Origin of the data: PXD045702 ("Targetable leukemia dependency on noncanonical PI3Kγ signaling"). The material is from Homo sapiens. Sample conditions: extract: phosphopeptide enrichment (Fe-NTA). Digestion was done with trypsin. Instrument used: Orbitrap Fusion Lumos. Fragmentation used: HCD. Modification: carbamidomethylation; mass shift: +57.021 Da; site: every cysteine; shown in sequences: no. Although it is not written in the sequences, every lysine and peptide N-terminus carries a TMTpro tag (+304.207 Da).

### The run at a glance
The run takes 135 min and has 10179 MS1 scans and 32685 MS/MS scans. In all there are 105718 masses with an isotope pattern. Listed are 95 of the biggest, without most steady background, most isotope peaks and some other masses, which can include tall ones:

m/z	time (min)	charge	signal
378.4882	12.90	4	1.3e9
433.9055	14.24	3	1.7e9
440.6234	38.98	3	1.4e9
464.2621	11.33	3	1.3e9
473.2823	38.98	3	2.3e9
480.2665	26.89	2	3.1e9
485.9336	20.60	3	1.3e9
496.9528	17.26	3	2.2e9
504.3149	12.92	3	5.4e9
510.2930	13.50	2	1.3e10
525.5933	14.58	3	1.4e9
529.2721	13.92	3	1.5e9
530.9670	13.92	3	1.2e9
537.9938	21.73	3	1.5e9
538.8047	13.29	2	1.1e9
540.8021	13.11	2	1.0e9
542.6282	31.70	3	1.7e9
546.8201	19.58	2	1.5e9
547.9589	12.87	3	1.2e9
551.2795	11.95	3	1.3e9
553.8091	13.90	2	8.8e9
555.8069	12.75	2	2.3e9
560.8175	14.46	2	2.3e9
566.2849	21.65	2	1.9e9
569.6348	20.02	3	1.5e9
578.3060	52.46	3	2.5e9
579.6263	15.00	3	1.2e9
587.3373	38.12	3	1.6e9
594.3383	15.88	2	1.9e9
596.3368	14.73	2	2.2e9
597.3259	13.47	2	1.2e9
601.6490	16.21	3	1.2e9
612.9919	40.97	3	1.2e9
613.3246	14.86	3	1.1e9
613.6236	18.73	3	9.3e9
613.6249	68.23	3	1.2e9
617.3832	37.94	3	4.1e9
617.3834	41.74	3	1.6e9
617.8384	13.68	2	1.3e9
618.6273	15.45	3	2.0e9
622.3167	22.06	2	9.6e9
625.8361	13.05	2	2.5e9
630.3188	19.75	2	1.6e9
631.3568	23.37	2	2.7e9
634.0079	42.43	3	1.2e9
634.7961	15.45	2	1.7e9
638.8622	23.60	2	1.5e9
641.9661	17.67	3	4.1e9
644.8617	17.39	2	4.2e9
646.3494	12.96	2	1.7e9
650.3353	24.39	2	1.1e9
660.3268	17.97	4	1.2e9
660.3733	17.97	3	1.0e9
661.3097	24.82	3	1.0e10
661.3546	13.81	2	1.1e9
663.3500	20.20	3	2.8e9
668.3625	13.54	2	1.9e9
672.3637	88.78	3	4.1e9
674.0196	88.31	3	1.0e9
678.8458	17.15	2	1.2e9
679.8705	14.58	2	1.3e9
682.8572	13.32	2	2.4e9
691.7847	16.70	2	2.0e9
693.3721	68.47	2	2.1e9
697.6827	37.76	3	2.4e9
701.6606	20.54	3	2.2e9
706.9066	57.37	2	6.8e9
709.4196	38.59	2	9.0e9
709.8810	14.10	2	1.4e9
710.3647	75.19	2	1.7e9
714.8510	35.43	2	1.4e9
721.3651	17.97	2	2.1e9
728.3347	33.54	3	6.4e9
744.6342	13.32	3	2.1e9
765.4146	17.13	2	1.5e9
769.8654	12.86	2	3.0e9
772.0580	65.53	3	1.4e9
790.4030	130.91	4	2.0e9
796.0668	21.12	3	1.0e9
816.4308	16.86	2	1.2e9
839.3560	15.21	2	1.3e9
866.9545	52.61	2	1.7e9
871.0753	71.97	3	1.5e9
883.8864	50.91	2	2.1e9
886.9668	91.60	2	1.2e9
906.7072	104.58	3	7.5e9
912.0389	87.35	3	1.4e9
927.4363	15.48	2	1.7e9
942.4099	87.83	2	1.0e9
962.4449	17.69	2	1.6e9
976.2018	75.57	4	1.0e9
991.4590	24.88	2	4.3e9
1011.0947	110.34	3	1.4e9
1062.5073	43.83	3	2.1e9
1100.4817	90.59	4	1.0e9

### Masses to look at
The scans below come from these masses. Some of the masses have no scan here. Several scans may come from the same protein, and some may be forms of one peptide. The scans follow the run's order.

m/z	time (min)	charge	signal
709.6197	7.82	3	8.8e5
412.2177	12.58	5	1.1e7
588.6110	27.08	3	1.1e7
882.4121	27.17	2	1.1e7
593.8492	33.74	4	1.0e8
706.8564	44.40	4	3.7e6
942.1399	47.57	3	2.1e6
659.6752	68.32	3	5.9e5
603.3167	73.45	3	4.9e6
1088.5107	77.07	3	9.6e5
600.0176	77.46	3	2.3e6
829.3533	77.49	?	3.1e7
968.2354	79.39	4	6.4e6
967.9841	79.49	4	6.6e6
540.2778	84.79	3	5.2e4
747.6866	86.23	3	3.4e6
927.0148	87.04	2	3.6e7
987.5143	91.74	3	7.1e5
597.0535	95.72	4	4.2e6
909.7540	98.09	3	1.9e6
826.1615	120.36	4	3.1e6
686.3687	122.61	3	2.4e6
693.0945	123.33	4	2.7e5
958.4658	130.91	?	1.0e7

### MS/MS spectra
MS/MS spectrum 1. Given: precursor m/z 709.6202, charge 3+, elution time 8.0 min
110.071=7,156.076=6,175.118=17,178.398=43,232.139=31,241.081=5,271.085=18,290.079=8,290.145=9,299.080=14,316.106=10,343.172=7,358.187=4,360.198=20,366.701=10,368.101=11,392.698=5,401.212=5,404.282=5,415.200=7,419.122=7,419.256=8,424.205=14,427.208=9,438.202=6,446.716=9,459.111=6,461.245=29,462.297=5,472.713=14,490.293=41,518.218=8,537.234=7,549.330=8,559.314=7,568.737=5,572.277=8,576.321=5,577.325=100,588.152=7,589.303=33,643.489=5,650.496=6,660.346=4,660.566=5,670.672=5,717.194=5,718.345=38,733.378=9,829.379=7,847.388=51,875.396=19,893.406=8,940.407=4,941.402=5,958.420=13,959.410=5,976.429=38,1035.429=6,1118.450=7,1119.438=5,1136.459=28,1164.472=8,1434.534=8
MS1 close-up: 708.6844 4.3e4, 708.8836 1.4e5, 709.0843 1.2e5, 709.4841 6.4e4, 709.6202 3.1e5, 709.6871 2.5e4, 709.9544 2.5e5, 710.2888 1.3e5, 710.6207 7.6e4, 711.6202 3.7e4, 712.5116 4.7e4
Fragment annotation:
| m/z | ion |
|---|---|
| 577.325 | b4 |
| 847.388 | y7 |
| 490.293 | b3 |
| 718.345 | y6 |
| 976.429 | y8 |
| 589.303 | y5 |
| 232.139 | y2 |
| 461.245 | y4 |
| 1136.459 | y9 |
| 360.198 | y3 |
| 175.118 | y1 |
| 958.420 | y8-H2O |
| 733.378 | b6-H3PO4 |
| 572.277 | y5-NH3 |
| 549.330 | a4 |
| 290.079 | int. CE |
| 419.256 | b2 |
| 893.406 | b7-H3PO4 |
| 559.314 | b4-H2O |
| 419.122 | int. CEE |
| 1118.450 | y9-H2O |
| 343.172 | y3-NH3 |
| 829.379 | y7-H2O |
| 462.297 | a3 |
| 568.737 | y9++ |
| 959.410 | y8-NH3 |
| 1119.438 | y9-NH3 |
Proposed peptides:
1. GGASSS(ph)CCEEEQTQGR | 50%
2. GGASS(ph)SCCEEEQTQGR | 50%
Too few site-determining ions to place the modification firmly.
Protein: 18S rRNA aminocarboxypropyltransferase (TSR3, Q9UJK0)

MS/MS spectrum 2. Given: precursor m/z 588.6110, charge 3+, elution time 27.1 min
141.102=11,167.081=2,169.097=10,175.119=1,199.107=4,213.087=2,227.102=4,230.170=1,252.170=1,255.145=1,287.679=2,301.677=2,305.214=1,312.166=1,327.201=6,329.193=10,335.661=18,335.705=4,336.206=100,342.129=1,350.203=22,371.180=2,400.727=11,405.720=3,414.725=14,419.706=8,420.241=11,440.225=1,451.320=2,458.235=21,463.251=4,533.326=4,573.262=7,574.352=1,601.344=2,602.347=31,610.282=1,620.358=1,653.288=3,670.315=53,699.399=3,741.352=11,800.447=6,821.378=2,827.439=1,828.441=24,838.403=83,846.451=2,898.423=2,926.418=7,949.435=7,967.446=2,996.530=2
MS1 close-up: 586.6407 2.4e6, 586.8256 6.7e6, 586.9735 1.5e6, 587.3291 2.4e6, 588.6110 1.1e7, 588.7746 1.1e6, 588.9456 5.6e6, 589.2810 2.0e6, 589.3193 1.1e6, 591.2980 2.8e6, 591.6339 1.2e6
Fragment annotation:
| m/z | ion |
|---|---|
| 838.403 | y8 |
| 670.315 | y6 |
| 602.347 | b3-H3PO4 |
| 828.441 | b5-H3PO4 |
| 458.235 | y4 |
| 335.661 | y6++ |
| 420.241 | b1 |
| 141.102 | int. PA-CO |
| 741.352 | y7 |
| 329.193 | y3 |
| 169.097 | int. PA |
| 419.706 | y8++ |
| 926.418 | b5 |
| 949.435 | y9-H2O |
| 573.262 | y5 |
| 533.326 | b2 |
| 199.107 | int. PE-CO |
| 227.102 | int. PE |
| 699.399 | b4-H3PO4 |
| 653.288 | y6-NH3 |
| 967.446 | y9 |
| 821.378 | y8-NH3 |
| 898.423 | a5 |
| 371.180 | y7++ |
| 996.530 | b7-H3PO4 |
| 213.087 | int. PD |
| 342.129 | int. PDE |
| 305.214 | cleaved tag |
| 175.119 | y1 |
| 255.145 | y2-NH3 |
| 440.225 | y4-H2O |
| 312.166 | y3-NH3 |
Proposed peptides:
1. DLS(ph)PEPAPDEGPR | 99%
Protein: Bromo adjacent homology domain-containing 1 protein (BAHD1, Q8TBE0)

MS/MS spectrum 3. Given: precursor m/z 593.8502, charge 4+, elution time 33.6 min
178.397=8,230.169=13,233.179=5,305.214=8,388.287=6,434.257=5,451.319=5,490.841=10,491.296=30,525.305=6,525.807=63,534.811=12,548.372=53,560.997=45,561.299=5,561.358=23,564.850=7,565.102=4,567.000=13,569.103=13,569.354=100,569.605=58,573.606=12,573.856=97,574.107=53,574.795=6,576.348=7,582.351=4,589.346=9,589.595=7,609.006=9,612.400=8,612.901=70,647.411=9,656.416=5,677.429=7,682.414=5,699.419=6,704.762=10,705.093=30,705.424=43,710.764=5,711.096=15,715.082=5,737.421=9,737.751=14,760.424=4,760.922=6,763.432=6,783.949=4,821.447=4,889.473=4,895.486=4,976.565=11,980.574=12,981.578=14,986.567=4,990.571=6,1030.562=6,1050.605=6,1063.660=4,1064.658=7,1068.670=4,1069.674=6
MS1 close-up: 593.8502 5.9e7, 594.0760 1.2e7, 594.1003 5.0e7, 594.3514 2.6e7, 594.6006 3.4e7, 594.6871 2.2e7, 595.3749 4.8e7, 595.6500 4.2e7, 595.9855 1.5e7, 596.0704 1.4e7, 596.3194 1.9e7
Fragment annotation:
| m/z | ion |
|---|---|
| 569.354 | precursor-H3PO4++++ |
| 612.901 | y5++ |
| 525.807 | b4-H3PO4++ |
| 569.605 | precursor-H3PO4++++ M+1 |
| 548.372 | y2 |
| 491.296 | b3++ |
| 981.578 | b3 |
| 490.841 | y3++ |
| 589.346 | precursor-H2O++++ |
| 647.411 | y6-H3PO4++ |
| 609.006 | b7+++ |
| 305.214 | cleaved tag |
| 677.429 | int. PFK |
| 589.595 | precursor-NH3++++ |
| 1050.605 | b4-H3PO4 |
| 574.795 | b4++ |
| 434.257 | b1 |
| 451.319 | y1 |
Proposed peptides:
1. EKDS(ph)PFKPK | 99%
Protein: Retinoblastoma-binding protein 5 (RBBP5, Q15291)

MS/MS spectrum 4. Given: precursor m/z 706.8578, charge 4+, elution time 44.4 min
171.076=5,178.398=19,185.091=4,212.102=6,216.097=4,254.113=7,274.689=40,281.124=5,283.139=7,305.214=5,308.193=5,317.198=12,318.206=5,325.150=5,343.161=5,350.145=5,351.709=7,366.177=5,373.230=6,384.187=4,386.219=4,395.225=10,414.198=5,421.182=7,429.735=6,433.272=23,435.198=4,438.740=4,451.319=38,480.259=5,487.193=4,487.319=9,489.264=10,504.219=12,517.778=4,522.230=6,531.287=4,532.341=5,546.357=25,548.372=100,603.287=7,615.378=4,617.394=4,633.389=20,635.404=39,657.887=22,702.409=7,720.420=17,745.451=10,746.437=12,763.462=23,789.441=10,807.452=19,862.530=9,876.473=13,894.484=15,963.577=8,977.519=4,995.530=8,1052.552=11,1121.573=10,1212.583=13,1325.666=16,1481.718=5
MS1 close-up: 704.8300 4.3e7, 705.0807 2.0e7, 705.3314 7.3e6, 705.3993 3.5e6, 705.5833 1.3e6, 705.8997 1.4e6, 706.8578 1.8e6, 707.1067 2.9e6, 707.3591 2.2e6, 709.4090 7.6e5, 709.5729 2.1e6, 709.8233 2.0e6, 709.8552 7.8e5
Fragment annotation:
| m/z | ion |
|---|---|
| 548.372 | y2 |
| 274.689 | y2++ |
| 635.404 | y3 |
| 451.319 | y1 |
| 546.357 | b2 |
| 433.272 | b1 |
| 763.462 | y4 |
| 633.389 | b3 |
| 807.452 | b5 |
| 720.420 | b4 |
| 1325.666 | b10 |
| 894.484 | b6 |
| 1212.583 | b9 |
| 876.473 | b6-H2O |
| 746.437 | y4-NH3 |
| 1052.552 | b8 |
| 789.441 | b5-H2O |
| 745.451 | y4-H2O |
| 862.530 | y5 |
| 995.530 | b7 |
| 963.577 | y6 |
| 702.409 | b4-H2O |
| 283.139 | int. PNA |
| 373.230 | y4-H2O++ |
| 212.102 | int. PN |
| 1481.718 | b12-H3PO4 |
| 305.214 | cleaved tag |
| 318.206 | y3++ |
| 977.519 | b7-H2O |
| 615.378 | b3-H2O |
| 185.091 | int. SP |
| 216.097 | int. QS |
| 384.187 | int. PNAT |
| 617.394 | y3-H2O |
Proposed peptides:
1. QISSSSTGCLSS(ph)PNATVQSPK | 85%
2. QISSSSTGCLS(ph)SPNATVQSPK | 15%
Too few site-determining ions to place the modification firmly.
Protein: Influenza virus NS1A-binding protein (IVNS1ABP, Q9Y6Y0)

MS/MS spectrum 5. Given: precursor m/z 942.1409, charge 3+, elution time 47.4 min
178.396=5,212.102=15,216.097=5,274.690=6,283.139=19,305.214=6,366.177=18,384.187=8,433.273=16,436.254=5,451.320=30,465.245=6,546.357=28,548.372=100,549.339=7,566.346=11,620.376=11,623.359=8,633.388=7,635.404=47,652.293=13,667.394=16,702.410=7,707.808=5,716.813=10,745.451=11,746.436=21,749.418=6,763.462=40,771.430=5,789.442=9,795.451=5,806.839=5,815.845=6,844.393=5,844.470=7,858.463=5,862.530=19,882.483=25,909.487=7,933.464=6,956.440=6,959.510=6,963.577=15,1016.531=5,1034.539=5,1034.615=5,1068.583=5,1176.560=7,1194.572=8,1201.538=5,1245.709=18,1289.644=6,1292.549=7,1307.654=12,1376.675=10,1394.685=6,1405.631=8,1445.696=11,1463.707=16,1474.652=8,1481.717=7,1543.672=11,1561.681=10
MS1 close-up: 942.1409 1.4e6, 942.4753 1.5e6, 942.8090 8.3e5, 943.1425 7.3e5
Same neutral mass as scan 4, at another charge, but 3 min later. A modification may sit on another residue here, which would move the fragments between the two sites. Shared peaks include that scan's b3, y1, y2, y2++, y3, y4, y5 and y6.
Fragment annotation:
| m/z | ion |
|---|---|
| 548.372 | y2 |
| 635.404 | y3 |
| 763.462 | y4 |
| 451.320 | y1 |
| 546.357 | b2 |
| 746.436 | y4-NH3 |
| 283.139 | int. PNA |
| 862.530 | y5 |
| 1245.709 | y9 |
| 433.273 | b1 |
| 963.577 | y6 |
| 212.102 | int. PN |
| 1307.654 | b10-H3PO4 |
| 745.451 | y4-H2O |
| 1561.681 | b12-H2O |
| 789.442 | b5-H3PO4 |
| 623.359 | y9++ |
| 1474.652 | b11-H2O |
| 384.187 | int. PNAT |
| 1194.572 | b9-H3PO4 |
| 1405.631 | b10 |
| 702.410 | b4-H3PO4 |
| 1292.549 | b9 |
| 909.487 | precursor-H3PO4+++ |
| 633.388 | b3 |
| 1481.717 | b12-H3PO4 |
| 1394.685 | b11-H3PO4 |
| 305.214 | cleaved tag |
| 956.440 | b6-H2O |
| 274.690 | y2++ |
| 1034.539 | b8-H3PO4 |
| 1034.615 | y7 |
| 216.097 | int. QS |
Proposed peptides:
1. QISS(ph)SSTGCLSSPNATVQSPK | 55%
2. QISSS(ph)STGCLSSPNATVQSPK | 25%
3. QISSSS(ph)TGCLSSPNATVQSPK | 15%
Too few site-determining ions to place the modification firmly.
Protein: Influenza virus NS1A-binding protein (IVNS1ABP, Q9Y6Y0)

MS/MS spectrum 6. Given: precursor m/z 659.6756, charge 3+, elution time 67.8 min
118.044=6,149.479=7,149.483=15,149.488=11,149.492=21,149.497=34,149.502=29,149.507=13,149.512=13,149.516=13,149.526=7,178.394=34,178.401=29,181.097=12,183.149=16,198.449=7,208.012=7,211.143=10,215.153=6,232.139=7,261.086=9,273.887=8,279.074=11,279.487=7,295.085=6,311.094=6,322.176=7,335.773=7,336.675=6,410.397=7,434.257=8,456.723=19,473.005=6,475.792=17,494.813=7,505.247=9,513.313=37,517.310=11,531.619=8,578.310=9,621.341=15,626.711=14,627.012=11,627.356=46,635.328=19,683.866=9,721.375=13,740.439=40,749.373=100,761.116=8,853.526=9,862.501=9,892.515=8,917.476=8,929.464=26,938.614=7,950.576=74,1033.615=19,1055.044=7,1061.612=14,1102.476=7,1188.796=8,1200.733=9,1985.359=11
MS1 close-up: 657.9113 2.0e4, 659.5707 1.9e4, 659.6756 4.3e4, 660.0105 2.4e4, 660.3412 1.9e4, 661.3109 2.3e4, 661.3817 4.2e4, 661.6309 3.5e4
Fragment annotation:
| m/z | ion |
|---|---|
| 749.373 | b5 |
| 950.576 | y9 |
| 627.356 | y6 |
| 740.439 | y7 |
| 513.313 | y5 |
| 929.464 | b7-H3PO4 |
| 635.328 | b4 |
| 1033.615 | y10-H3PO4 |
| 475.792 | y9++ |
| 183.149 | int. PL-CO |
| 721.375 | a5 |
| 279.074 | int. PT(ph) |
| 627.012 | precursor-H3PO4+++ |
| 517.310 | y10-H3PO4++ |
| 211.143 | int. PL |
| 578.310 | b3 |
| 853.526 | y8 |
| 434.257 | b1 |
| 232.139 | y2 |
Proposed peptides:
1. EGSGNPT(ph)PLINPLAGR | 99%
Protein: CCR4-NOT transcription complex subunit 2 (CNOT2, Q9NZN8)

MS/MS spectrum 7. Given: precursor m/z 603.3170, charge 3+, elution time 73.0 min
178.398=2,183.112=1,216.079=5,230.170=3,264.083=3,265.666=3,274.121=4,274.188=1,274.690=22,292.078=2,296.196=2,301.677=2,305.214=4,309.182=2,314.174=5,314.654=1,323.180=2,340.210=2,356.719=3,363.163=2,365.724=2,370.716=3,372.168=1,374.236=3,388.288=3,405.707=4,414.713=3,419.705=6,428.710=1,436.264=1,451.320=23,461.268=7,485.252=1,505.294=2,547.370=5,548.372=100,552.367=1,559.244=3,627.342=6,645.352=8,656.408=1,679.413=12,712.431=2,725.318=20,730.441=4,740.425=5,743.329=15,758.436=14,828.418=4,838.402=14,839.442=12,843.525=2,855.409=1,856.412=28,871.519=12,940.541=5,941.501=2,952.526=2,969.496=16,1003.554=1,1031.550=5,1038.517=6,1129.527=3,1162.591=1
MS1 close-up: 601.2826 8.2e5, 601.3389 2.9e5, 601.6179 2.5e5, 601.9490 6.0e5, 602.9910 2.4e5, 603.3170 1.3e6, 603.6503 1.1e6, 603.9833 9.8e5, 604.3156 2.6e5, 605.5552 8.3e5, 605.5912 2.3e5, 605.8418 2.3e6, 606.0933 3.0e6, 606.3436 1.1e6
Fragment annotation:
| m/z | ion |
|---|---|
| 548.372 | y2 |
| 856.412 | b5 |
| 451.320 | y1 |
| 274.690 | y2++ |
| 725.318 | b4-H2O |
| 969.496 | b6 |
| 743.329 | b4 |
| 758.436 | b5-H3PO4 |
| 838.402 | b5-H2O |
| 679.413 | y3 |
| 839.442 | y4 |
| 871.519 | b6-H3PO4 |
| 645.352 | b4-H3PO4 |
| 461.268 | b2-H3PO4 |
| 1031.550 | b7-H3PO4 |
| 828.418 | a5 |
| 274.121 | int. IC |
| 305.214 | cleaved tag |
| 264.083 | int. CM-CO |
| 1129.527 | b7 |
| 559.244 | b2 |
| 292.078 | int. CM |
| 952.526 | y5 |
| 340.210 | y3++ |
| 941.501 | a6 |
| 1162.591 | b8-H3PO4 |
Proposed peptides:
1. SS(ph)PSIICMPK | 55%
2. S(ph)SPSIICMPK | 40%
Too few site-determining ions to place the modification firmly.
Protein: CCR4-NOT transcription complex subunit 2 (CNOT2, Q9NZN8)

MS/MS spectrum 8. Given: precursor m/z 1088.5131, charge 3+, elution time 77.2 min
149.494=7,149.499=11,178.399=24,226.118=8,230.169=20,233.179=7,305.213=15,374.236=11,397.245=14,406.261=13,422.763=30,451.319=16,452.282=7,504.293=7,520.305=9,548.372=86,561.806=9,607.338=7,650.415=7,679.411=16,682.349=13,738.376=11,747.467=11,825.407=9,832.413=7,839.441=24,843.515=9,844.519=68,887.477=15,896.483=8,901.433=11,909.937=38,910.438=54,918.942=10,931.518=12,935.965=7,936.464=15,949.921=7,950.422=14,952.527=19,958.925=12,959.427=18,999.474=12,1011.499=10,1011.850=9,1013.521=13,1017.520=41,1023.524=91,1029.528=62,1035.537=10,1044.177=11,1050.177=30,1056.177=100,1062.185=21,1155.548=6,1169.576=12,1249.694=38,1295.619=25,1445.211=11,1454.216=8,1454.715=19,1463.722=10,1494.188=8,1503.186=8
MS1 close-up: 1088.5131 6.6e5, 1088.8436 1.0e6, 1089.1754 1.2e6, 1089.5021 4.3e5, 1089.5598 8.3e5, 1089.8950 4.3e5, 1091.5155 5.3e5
Fragment annotation:
| m/z | ion |
|---|---|
| 548.372 | y2 |
| 1249.694 | y8 |
| 1295.619 | b11-H3PO4 |
| 839.441 | y4 |
| 952.527 | y5 |
| 959.427 | b16-H3PO4++ M+1 |
| 679.411 | y3 |
| 451.319 | y1 |
| 305.213 | cleaved tag |
| 406.261 | b1 |
| 958.925 | b16-H3PO4++ |
| 1169.576 | b9 |
| 999.474 | b7 |
| 738.376 | b4 |
| 825.407 | b5 |
| 520.305 | b2 |
| 607.338 | b3 |
| 935.965 | y13++ |
Proposed peptides:
1. TNSMSSSGLGS(ph)PNRSS(ph)PSIICMPK | 80%
2. TNSMSSSGLGS(ph)PNRS(ph)SPSIICMPK | 15%
Too few site-determining ions to place the modification firmly.
Protein: CCR4-NOT transcription complex subunit 2 (CNOT2, Q9NZN8)

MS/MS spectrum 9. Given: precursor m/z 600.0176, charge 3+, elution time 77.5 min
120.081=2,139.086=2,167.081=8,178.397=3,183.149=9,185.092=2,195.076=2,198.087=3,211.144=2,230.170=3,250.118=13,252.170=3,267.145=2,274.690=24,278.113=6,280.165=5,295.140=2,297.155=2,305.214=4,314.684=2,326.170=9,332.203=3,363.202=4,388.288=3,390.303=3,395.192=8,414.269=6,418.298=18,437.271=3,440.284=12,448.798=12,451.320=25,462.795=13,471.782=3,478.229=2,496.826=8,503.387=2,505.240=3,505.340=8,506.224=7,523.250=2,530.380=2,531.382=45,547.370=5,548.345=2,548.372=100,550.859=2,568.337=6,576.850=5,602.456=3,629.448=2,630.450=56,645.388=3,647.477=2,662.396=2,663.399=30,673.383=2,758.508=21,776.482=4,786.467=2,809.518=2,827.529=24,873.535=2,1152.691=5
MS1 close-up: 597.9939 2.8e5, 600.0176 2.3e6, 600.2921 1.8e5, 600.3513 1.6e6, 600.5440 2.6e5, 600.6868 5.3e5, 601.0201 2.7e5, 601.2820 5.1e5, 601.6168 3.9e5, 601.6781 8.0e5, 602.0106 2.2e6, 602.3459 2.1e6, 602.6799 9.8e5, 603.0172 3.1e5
Fragment annotation:
| m/z | ion |
|---|---|
| 548.372 | y2 |
| 630.450 | b3 |
| 531.382 | b2 |
| 663.399 | y3 |
| 451.320 | y1 |
| 274.690 | y2++ |
| 827.529 | b5-H3PO4 |
| 758.508 | b4 |
| 418.298 | b1 |
| 326.170 | int. PID |
| 183.149 | int. PI-CO |
| 1152.691 | b8-H3PO4 |
| 776.482 | y4 |
| 305.214 | cleaved tag |
| 471.782 | y6-H3PO4++ |
| 332.203 | y3++ |
| 390.303 | a1 |
| 602.456 | a3 |
| 437.271 | y5++ |
| 645.388 | y3-H2O |
| 503.387 | a2 |
| 873.535 | y5 |
| 211.144 | int. PI |
Proposed peptides:
1. LIVQS(ph)PIDPK | 99%
Protein: Thioredoxin-like protein 4B (TXNL4B, Q9NX01)

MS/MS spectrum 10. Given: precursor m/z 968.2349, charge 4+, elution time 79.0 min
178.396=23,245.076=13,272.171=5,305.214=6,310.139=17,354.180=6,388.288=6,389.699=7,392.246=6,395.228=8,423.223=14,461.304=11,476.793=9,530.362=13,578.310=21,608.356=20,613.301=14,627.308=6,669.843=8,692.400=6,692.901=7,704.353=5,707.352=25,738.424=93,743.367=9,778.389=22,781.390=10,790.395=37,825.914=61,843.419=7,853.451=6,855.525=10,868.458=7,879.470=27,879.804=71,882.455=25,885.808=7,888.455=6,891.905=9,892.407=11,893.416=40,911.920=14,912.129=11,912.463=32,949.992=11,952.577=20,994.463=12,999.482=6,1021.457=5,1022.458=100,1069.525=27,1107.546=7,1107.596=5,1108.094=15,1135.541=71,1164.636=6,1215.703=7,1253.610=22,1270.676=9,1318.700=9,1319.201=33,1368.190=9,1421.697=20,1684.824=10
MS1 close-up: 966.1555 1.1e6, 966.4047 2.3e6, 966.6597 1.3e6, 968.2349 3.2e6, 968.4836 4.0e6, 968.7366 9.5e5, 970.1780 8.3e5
Fragment annotation:
| m/z | ion |
|---|---|
| 1022.458 | b7 |
| 738.424 | y7 |
| 1135.541 | b8 |
| 893.416 | b6 |
| 1319.201 | y23-H3PO4++ M+1 |
| 912.463 | y23+++ M+1 |
| 1069.525 | y10 |
| 707.352 | b4 |
| 1253.610 | y12 |
| 778.389 | b5 |
| 578.310 | b3 |
| 1421.697 | y14 |
| 952.577 | int. PPDLPK |
| 310.139 | int. PPD |
| 1108.094 | y19-H3PO4++ M+1 |
| 423.223 | int. LPPD |
| 245.076 | int. DE |
| 530.362 | int. PK |
| 994.463 | a7 |
| 892.407 | y17++ M+1 |
| 912.129 | y23+++ |
| 1684.824 | y17-H3PO4 |
| 855.525 | int. PDLPK |
| 891.905 | y17++ |
| 1318.700 | y23-H3PO4++ |
| 1107.546 | a8 |
| 305.214 | cleaved tag |
| 627.308 | y12++ |
| 392.246 | b1 |
| 853.451 | y8 |
| 272.171 | y2 |
| 1107.596 | y19-H3PO4++ |
Proposed peptides:
1. SADEADELPPDLPKPPS(ph)PAPSSEDPGLAQPR with an M+1 precursor | 99%
Protein: Bromo adjacent homology domain-containing 1 protein (BAHD1, Q8TBE0)

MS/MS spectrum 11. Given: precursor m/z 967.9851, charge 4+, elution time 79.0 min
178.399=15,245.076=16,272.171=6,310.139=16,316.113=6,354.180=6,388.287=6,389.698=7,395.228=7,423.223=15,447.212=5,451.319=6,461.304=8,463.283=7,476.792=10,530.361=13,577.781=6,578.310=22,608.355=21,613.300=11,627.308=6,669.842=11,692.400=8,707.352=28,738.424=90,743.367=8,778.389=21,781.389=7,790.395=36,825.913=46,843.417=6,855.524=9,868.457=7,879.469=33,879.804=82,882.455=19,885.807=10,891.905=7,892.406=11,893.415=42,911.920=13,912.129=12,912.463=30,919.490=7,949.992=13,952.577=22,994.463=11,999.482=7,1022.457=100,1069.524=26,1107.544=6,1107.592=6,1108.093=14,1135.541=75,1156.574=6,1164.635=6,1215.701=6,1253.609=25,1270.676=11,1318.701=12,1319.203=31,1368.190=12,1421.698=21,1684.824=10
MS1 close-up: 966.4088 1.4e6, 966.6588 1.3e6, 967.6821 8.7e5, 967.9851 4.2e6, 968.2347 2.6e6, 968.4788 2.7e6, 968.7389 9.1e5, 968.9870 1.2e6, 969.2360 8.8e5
Fragment annotation:
| m/z | ion |
|---|---|
| 1022.457 | b7 |
| 738.424 | y7 |
| 1135.541 | b8 |
| 893.415 | b6 |
| 1319.203 | y23-H3PO4++ M+1 |
| 912.463 | y23+++ M+1 |
| 707.352 | b4 |
| 1069.524 | y10 |
| 1253.609 | y12 |
| 952.577 | int. PPDLPK |
| 578.310 | b3 |
| 1421.698 | y14 |
| 778.389 | b5 |
| 310.139 | int. PPD |
| 245.076 | int. DE |
| 423.223 | int. LPPD |
| 1108.093 | y19-H3PO4++ M+1 |
| 530.361 | int. PK |
| 912.129 | y23+++ |
| 1318.701 | y23-H3PO4++ |
| 892.406 | y17++ M+1 |
| 994.463 | a7 |
| 1684.824 | y17-H3PO4 |
| 855.524 | int. PDLPK |
| 463.283 | b2 |
| 891.905 | y17++ |
| 1107.592 | y19-H3PO4++ |
| 627.308 | y12++ |
| 272.171 | y2 |
| 1107.544 | a8 |
| 316.113 | int. ADE |
Proposed peptides:
1. SADEADELPPDLPKPPS(ph)PAPSSEDPGLAQPR | 99%
Protein: Bromo adjacent homology domain-containing 1 protein (BAHD1, Q8TBE0)

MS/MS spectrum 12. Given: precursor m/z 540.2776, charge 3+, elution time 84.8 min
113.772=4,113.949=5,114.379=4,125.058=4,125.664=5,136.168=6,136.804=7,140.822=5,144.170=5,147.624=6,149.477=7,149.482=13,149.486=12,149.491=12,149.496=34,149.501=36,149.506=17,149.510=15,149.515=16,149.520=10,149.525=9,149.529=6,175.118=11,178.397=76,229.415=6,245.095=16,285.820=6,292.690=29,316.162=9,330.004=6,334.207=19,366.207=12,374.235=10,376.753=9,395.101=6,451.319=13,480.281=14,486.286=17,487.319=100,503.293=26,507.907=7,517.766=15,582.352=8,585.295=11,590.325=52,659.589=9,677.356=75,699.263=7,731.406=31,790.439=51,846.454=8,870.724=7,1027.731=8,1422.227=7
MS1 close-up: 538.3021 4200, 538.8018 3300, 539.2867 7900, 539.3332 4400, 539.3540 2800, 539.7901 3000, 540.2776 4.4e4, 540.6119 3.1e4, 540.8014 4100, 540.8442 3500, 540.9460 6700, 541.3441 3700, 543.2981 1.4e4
Fragment annotation:
| m/z | ion |
|---|---|
| 487.319 | b2-H3PO4 |
| 677.356 | y7 |
| 590.325 | y6 |
| 790.439 | y8 |
| 731.406 | b4-H3PO4 |
| 503.293 | y5 |
| 245.095 | int. PM(ox) |
| 517.766 | y10++ |
| 175.118 | y1 |
| 585.295 | b2 |
| 316.162 | y3-NH3 |
Proposed peptides:
1. S(ph)LPM(ox)LSSGLTGR | 99%
Protein: Bromo adjacent homology domain-containing 1 protein (BAHD1, Q8TBE0)

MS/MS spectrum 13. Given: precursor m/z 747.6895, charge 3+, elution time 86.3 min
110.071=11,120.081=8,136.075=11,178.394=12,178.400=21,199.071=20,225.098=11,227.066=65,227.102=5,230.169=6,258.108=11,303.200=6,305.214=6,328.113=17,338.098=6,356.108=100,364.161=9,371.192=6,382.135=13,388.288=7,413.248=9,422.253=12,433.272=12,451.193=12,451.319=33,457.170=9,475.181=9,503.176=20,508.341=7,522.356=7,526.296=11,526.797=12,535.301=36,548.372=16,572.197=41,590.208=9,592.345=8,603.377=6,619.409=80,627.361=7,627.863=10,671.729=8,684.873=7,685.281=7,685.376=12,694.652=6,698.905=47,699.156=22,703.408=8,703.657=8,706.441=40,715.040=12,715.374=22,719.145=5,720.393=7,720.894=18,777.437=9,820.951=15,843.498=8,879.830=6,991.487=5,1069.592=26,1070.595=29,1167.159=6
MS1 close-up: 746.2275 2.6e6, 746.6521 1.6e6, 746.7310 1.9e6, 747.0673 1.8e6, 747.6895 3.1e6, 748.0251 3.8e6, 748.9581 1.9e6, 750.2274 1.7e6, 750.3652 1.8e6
Fragment annotation: -
Proposed peptides: none found

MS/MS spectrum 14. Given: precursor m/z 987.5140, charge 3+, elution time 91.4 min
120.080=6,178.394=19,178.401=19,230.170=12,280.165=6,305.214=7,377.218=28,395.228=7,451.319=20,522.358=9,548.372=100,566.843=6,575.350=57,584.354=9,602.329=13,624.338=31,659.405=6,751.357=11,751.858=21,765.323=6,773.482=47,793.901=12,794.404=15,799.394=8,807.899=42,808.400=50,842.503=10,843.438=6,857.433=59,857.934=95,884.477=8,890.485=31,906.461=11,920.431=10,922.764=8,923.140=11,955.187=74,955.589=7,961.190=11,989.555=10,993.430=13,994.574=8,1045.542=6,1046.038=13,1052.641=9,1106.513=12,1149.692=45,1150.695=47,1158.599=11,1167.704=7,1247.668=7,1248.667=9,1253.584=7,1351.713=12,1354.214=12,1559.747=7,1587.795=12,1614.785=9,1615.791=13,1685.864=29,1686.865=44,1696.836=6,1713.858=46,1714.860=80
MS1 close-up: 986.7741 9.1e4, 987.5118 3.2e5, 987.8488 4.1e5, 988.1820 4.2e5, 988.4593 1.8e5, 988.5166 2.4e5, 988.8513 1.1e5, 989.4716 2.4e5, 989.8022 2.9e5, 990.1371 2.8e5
Fragment annotation:
| m/z | ion |
|---|---|
| 548.372 | y2 |
| 857.934 | b12++ M+1 |
| 1714.860 | b12 M+1 |
| 857.433 | b12++ |
| 575.350 | y8-H3PO4++ |
| 808.400 | b11++ M+1 |
| 1150.695 | y8-H3PO4 M+1 |
| 773.482 | y4 |
| 1713.858 | b12 |
| 1149.692 | y8-H3PO4 |
| 1686.865 | a12 M+1 |
| 807.899 | b11++ |
| 624.338 | y8++ |
| 1685.864 | a12 |
| 451.319 | y1 |
| 1615.791 | b11 M+1 |
| 1046.038 | b16-H3PO4++ M+1 |
| 751.357 | b10++ |
| 842.503 | y5-H3PO4 |
| 1614.785 | b11 |
| 1248.667 | y8 M+1 |
| 1052.641 | y7-H3PO4 |
| 955.589 | y6-H3PO4 |
| 305.214 | cleaved tag |
| 1247.668 | y8 |
| 659.405 | y3-NH3 |
| 1696.836 | b12-NH3 |
| 1045.542 | b16-H3PO4++ |
Proposed peptides:
1. MESMNRPYTSLVPPLS(ph)PQPK | 90%
Protein: Ras-associated and pleckstrin homology domains-containing protein 1 (RAPH1, Q70E73)

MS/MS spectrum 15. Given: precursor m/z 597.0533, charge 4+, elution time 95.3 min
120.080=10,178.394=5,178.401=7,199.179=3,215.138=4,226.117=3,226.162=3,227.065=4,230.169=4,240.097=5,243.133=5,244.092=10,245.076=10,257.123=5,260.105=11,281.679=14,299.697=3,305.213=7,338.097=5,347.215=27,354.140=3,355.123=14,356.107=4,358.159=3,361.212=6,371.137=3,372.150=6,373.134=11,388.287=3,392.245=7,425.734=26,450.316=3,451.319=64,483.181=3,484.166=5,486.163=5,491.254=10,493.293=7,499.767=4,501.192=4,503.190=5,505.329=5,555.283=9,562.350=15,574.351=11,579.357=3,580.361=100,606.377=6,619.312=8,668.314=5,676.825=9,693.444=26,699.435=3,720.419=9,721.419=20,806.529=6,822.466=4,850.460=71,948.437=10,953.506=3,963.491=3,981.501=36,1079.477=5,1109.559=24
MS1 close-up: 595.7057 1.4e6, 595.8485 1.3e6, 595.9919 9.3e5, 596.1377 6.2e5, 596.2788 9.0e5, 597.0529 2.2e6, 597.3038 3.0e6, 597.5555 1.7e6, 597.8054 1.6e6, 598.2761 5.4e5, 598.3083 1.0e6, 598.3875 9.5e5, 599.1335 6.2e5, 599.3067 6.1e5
Fragment annotation:
| m/z | ion |
|---|---|
| 580.361 | y2 |
| 850.460 | b5-H3PO4 |
| 451.319 | y1 |
| 981.501 | b6-H3PO4 |
| 693.444 | y3 |
| 1109.559 | b7-H3PO4 |
| 721.419 | b4-H3PO4 |
| 562.350 | y2-H2O |
| 355.123 | int. QDE-H2O |
| 281.679 | y2-H2O++ |
| 373.134 | int. QDE |
| 574.351 | b3-H3PO4 |
| 260.105 | int. MQ |
| 245.076 | int. DE |
| 948.437 | b5 |
| 120.080 | Imm-F |
| 244.092 | int. QD |
| 305.213 | cleaved tag |
| 392.245 | b1 |
| 372.150 | int. QQD |
| 806.529 | y4 |
| 1079.477 | b6 |
| 257.123 | int. QQ |
| 243.133 | int. EL |
| 503.190 | int. MQQD |
| 505.329 | b2 |
| 215.138 | int. EL-CO |
| 227.065 | int. DE-H2O |
| 501.192 | int. QQDE |
| 226.162 | y1++ |
| 358.159 | int. DEL |
Proposed peptides:
1. SLS(ph)FEMQQDELIEK | 99%
Protein: Influenza virus NS1A-binding protein (IVNS1ABP, Q9Y6Y0)

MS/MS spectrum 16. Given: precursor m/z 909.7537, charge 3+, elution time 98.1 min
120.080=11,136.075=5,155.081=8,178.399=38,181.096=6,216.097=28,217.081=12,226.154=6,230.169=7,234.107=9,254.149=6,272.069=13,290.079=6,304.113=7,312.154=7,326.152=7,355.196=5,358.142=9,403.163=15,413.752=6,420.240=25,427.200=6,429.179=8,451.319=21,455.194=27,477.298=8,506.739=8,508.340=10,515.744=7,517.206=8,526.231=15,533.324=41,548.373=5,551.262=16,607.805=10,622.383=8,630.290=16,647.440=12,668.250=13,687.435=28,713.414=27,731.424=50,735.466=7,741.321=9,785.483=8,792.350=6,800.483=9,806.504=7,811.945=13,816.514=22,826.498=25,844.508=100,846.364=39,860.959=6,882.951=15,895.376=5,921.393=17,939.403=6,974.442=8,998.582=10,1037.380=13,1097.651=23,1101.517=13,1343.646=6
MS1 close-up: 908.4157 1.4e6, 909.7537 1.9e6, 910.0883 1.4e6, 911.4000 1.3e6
Fragment annotation: -
Proposed peptides: no confident match

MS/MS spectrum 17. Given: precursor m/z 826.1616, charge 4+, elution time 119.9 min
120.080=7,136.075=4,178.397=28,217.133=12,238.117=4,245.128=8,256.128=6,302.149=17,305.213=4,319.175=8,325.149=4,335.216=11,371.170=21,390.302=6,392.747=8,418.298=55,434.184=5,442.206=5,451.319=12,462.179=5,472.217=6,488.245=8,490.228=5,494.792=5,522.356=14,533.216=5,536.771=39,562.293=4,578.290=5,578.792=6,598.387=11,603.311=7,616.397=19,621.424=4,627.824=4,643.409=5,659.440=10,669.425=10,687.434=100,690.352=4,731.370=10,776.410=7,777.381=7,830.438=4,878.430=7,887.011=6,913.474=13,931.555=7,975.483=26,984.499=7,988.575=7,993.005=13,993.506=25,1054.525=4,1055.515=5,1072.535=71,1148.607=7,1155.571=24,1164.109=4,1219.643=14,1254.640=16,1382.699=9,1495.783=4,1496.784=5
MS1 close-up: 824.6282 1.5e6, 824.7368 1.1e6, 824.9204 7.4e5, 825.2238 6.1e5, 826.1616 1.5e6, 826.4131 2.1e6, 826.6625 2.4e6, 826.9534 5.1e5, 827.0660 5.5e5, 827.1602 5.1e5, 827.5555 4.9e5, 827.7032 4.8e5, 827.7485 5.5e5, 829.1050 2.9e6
Fragment annotation:
| m/z | ion |
|---|---|
| 687.434 | b4 |
| 1072.535 | y10 |
| 418.298 | b1 |
| 536.771 | y10++ |
| 975.483 | y9 |
| 993.506 | y19-H3PO4++ M+1 |
| 1155.571 | y11-H3PO4 |
| 616.397 | b3 |
| 302.149 | int. PFG |
| 1254.640 | y12-H3PO4 |
| 1219.643 | b9 |
| 993.005 | y19-H3PO4++ |
| 217.133 | int. PF-CO |
| 598.387 | b3-H2O |
| 659.440 | a4 |
| 669.425 | b4-H2O |
| 1382.699 | y13-H3PO4 |
| 488.245 | y9++ |
| 245.128 | int. PF |
| 931.555 | b6 |
| 120.080 | Imm-F |
| 878.430 | y8 |
| 603.311 | int. PGTSFL |
| 1148.607 | b8 |
| 988.575 | b7 |
| 777.381 | y7 |
| 256.128 | int. PGT |
| 390.302 | a1 |
| 578.792 | y11-H3PO4++ M+1 |
| 1055.515 | y10-NH3 |
| 490.228 | int. PGTSF |
| 462.179 | int. PFGC |
| 578.290 | y11-H3PO4++ |
| 1496.784 | y14-H3PO4 M+1 |
| 533.216 | int. PFGCA |
| 305.213 | cleaved tag |
| 238.117 | int. PGT-H2O |
| 562.293 | y5 |
| 627.824 | y12-H3PO4++ |
| 690.352 | y6 |
| 1054.525 | y10-H2O |
| 1495.783 | y14-H3PO4 |
Proposed peptides:
1. LPTAPFGCAPGTSFLQVT(ph)PPTSQNTTAR | 99%
Protein: Zinc finger protein 280C (ZNF280C, Q8ND82)

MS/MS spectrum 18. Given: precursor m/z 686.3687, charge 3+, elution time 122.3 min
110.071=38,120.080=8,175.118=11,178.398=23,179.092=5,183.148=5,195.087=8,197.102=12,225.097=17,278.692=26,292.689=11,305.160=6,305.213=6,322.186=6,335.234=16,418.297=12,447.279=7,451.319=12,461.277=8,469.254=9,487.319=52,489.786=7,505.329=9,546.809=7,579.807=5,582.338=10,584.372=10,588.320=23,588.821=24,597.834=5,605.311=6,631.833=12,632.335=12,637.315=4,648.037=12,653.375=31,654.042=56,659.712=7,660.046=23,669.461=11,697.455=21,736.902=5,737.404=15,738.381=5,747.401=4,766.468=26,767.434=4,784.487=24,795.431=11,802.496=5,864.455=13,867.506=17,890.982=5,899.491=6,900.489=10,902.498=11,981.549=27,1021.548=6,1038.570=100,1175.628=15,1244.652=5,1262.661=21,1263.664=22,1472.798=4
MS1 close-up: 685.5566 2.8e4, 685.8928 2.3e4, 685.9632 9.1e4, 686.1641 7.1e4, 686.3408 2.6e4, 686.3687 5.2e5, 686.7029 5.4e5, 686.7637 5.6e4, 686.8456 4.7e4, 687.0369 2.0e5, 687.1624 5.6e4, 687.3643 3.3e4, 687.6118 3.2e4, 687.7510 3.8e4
Fragment annotation:
| m/z | ion |
|---|---|
| 1038.570 | y9 |
| 487.319 | b2-H3PO4 |
| 110.071 | Imm-H |
| 653.375 | y5 |
| 981.549 | y8 |
| 784.487 | b5-H3PO4 |
| 588.821 | y10++ M+1 |
| 588.320 | y10++ |
| 1263.664 | y11 M+1 |
| 697.455 | b4-H3PO4 |
| 1262.661 | y11 |
| 867.506 | y7 |
| 225.097 | int. SH |
| 1175.628 | y10 |
| 864.455 | b5-H2O |
| 197.102 | int. SH-CO |
| 632.335 | y11++ M+1 |
| 631.833 | y11++ |
| 418.297 | b1 |
| 795.431 | b4 |
| 175.118 | y1 |
| 582.338 | y4 |
| 584.372 | b3-H3PO4 |
| 469.254 | y3 |
| 195.087 | int. HG |
| 461.277 | b6-H3PO4++ |
| 120.080 | Imm-F |
| 489.786 | b7-H3PO4++ |
| 546.809 | b8-H3PO4++ |
| 305.213 | cleaved tag |
| 1021.548 | y9-NH3 |
| 322.186 | y2 |
| 305.160 | y2-NH3 |
| 738.381 | b11++ |
| 736.902 | y13++ |
| 579.807 | y10-NH3++ |
| 1244.652 | y11-H2O |
| 1472.798 | y13 |
| 637.315 | b9-H2O++ |
| 767.434 | a4 |
Proposed peptides:
1. LS(ph)PISHGNTIALFFR | 99%
Protein: Ribosome quality control complex subunit TCF25 (TCF25, Q9BQ70)

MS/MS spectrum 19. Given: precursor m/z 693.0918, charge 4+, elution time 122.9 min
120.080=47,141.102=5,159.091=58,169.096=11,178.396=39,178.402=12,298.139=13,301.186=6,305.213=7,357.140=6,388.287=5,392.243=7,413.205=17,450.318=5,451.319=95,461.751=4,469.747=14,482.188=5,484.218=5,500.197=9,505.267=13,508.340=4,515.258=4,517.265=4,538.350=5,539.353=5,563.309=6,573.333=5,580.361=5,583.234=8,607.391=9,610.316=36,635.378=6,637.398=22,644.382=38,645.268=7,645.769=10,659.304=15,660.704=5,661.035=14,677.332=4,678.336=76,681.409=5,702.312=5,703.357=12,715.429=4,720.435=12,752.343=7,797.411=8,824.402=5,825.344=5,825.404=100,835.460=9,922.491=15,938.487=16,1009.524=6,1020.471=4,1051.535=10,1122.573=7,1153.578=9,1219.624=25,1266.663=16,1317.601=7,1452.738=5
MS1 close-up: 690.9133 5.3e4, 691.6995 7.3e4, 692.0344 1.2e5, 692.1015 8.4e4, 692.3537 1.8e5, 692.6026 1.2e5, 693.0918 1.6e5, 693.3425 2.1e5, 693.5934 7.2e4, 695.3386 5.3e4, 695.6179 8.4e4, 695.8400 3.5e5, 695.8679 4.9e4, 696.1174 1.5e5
Fragment annotation:
| m/z | ion |
|---|---|
| 825.404 | b5 |
| 451.319 | y1 |
| 678.336 | b4 |
| 159.091 | Imm-W |
| 120.080 | Imm-F |
| 610.316 | y8-H3PO4++ |
| 1219.624 | y8-H3PO4 |
| 637.398 | y2 |
| 938.487 | b6 |
| 1266.663 | b10 |
| 659.304 | y8++ |
| 922.491 | y5-H3PO4 |
| 298.139 | int. PAE |
| 720.435 | y3-H3PO4 |
| 703.357 | y9-H3PO4++ |
| 169.096 | int. PA |
| 1051.535 | y6-H3PO4 |
| 835.460 | y4-H3PO4 |
| 1153.578 | b9 |
| 500.197 | int. PAESD |
| 797.411 | a5 |
| 1317.601 | y8 |
| 392.243 | b1 |
| 305.213 | cleaved tag |
| 1122.573 | y7-H3PO4 |
| 752.343 | y9++ |
| 1009.524 | b7 |
| 563.309 | b3 |
| 1452.738 | b11 |
| 484.218 | int. WPAE |
| 141.102 | int. PA-CO |
| 461.751 | y5-H3PO4++ |
| 1020.471 | y5 |
Proposed peptides:
1. SNGDFLASGLWPAESDT(ph)WK | 95%
Protein: Protein EVI2A (EVI2A, P22794)

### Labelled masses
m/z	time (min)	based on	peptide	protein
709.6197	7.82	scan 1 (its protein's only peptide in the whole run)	GGASSS(ph)CCEEEQTQGR (site uncertain)	TSR3 (rests on one peptide)
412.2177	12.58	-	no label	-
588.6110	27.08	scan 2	DLS(ph)PEPAPDEGPR	BAHD1
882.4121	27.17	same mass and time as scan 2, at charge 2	DLS(ph)PEPAPDEGPR	BAHD1
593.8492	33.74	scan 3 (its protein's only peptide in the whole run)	EKDS(ph)PFKPK	RBBP5 (rests on one peptide)
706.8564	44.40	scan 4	QISSSSTGCLSS(ph)PNATVQSPK (site uncertain)	IVNS1ABP
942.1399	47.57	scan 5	QISS(ph)SSTGCLSSPNATVQSPK (site uncertain)	IVNS1ABP
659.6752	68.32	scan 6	EGSGNPT(ph)PLINPLAGR	CNOT2
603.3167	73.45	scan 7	SS(ph)PSIICMPK (site uncertain)	CNOT2
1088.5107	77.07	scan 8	TNSMSSSGLGS(ph)PNRSS(ph)PSIICMPK (site uncertain)	CNOT2
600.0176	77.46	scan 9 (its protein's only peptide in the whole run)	LIVQS(ph)PIDPK	TXNL4B (rests on one peptide)
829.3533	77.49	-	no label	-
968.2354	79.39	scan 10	SADEADELPPDLPKPPS(ph)PAPSSEDPGLAQPR with an M+1 precursor	BAHD1
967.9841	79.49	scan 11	SADEADELPPDLPKPPS(ph)PAPSSEDPGLAQPR	BAHD1
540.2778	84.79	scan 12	S(ph)LPM(ox)LSSGLTGR	BAHD1
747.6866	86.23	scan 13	no label	-
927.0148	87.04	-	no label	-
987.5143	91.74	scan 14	MESMNRPYTSLVPPLS(ph)PQPK	RAPH1
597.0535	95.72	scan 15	SLS(ph)FEMQQDELIEK	IVNS1ABP
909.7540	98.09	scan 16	no label	-
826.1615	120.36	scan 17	LPTAPFGCAPGTSFLQVT(ph)PPTSQNTTAR	ZNF280C
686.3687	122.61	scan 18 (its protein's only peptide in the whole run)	LS(ph)PISHGNTIALFFR	TCF25 (rests on one peptide)
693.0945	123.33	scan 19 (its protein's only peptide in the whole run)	SNGDFLASGLWPAESDT(ph)WK	EVI2A (rests on one peptide)
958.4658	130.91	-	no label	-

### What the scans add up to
- Scans 2, 10, 11 and 12: 3 peptides of Bromo adjacent homology domain-containing 1 protein (BAHD1, Q8TBE0). These scans cover residues 8-19, 85-115 and 182-194 of its 780 residues.
- Scans 4, 5 and 15: 2 peptides of Influenza virus NS1A-binding protein (IVNS1ABP, Q9Y6Y0). These scans cover residues 266-286 and 336-349 of its 642 residues.
- Scans 6, 7 and 8: 3 peptides of CCR4-NOT transcription complex subunit 2 (CNOT2, Q9NZN8). These scans cover residues 155-178 and 240-255 of its 540 residues.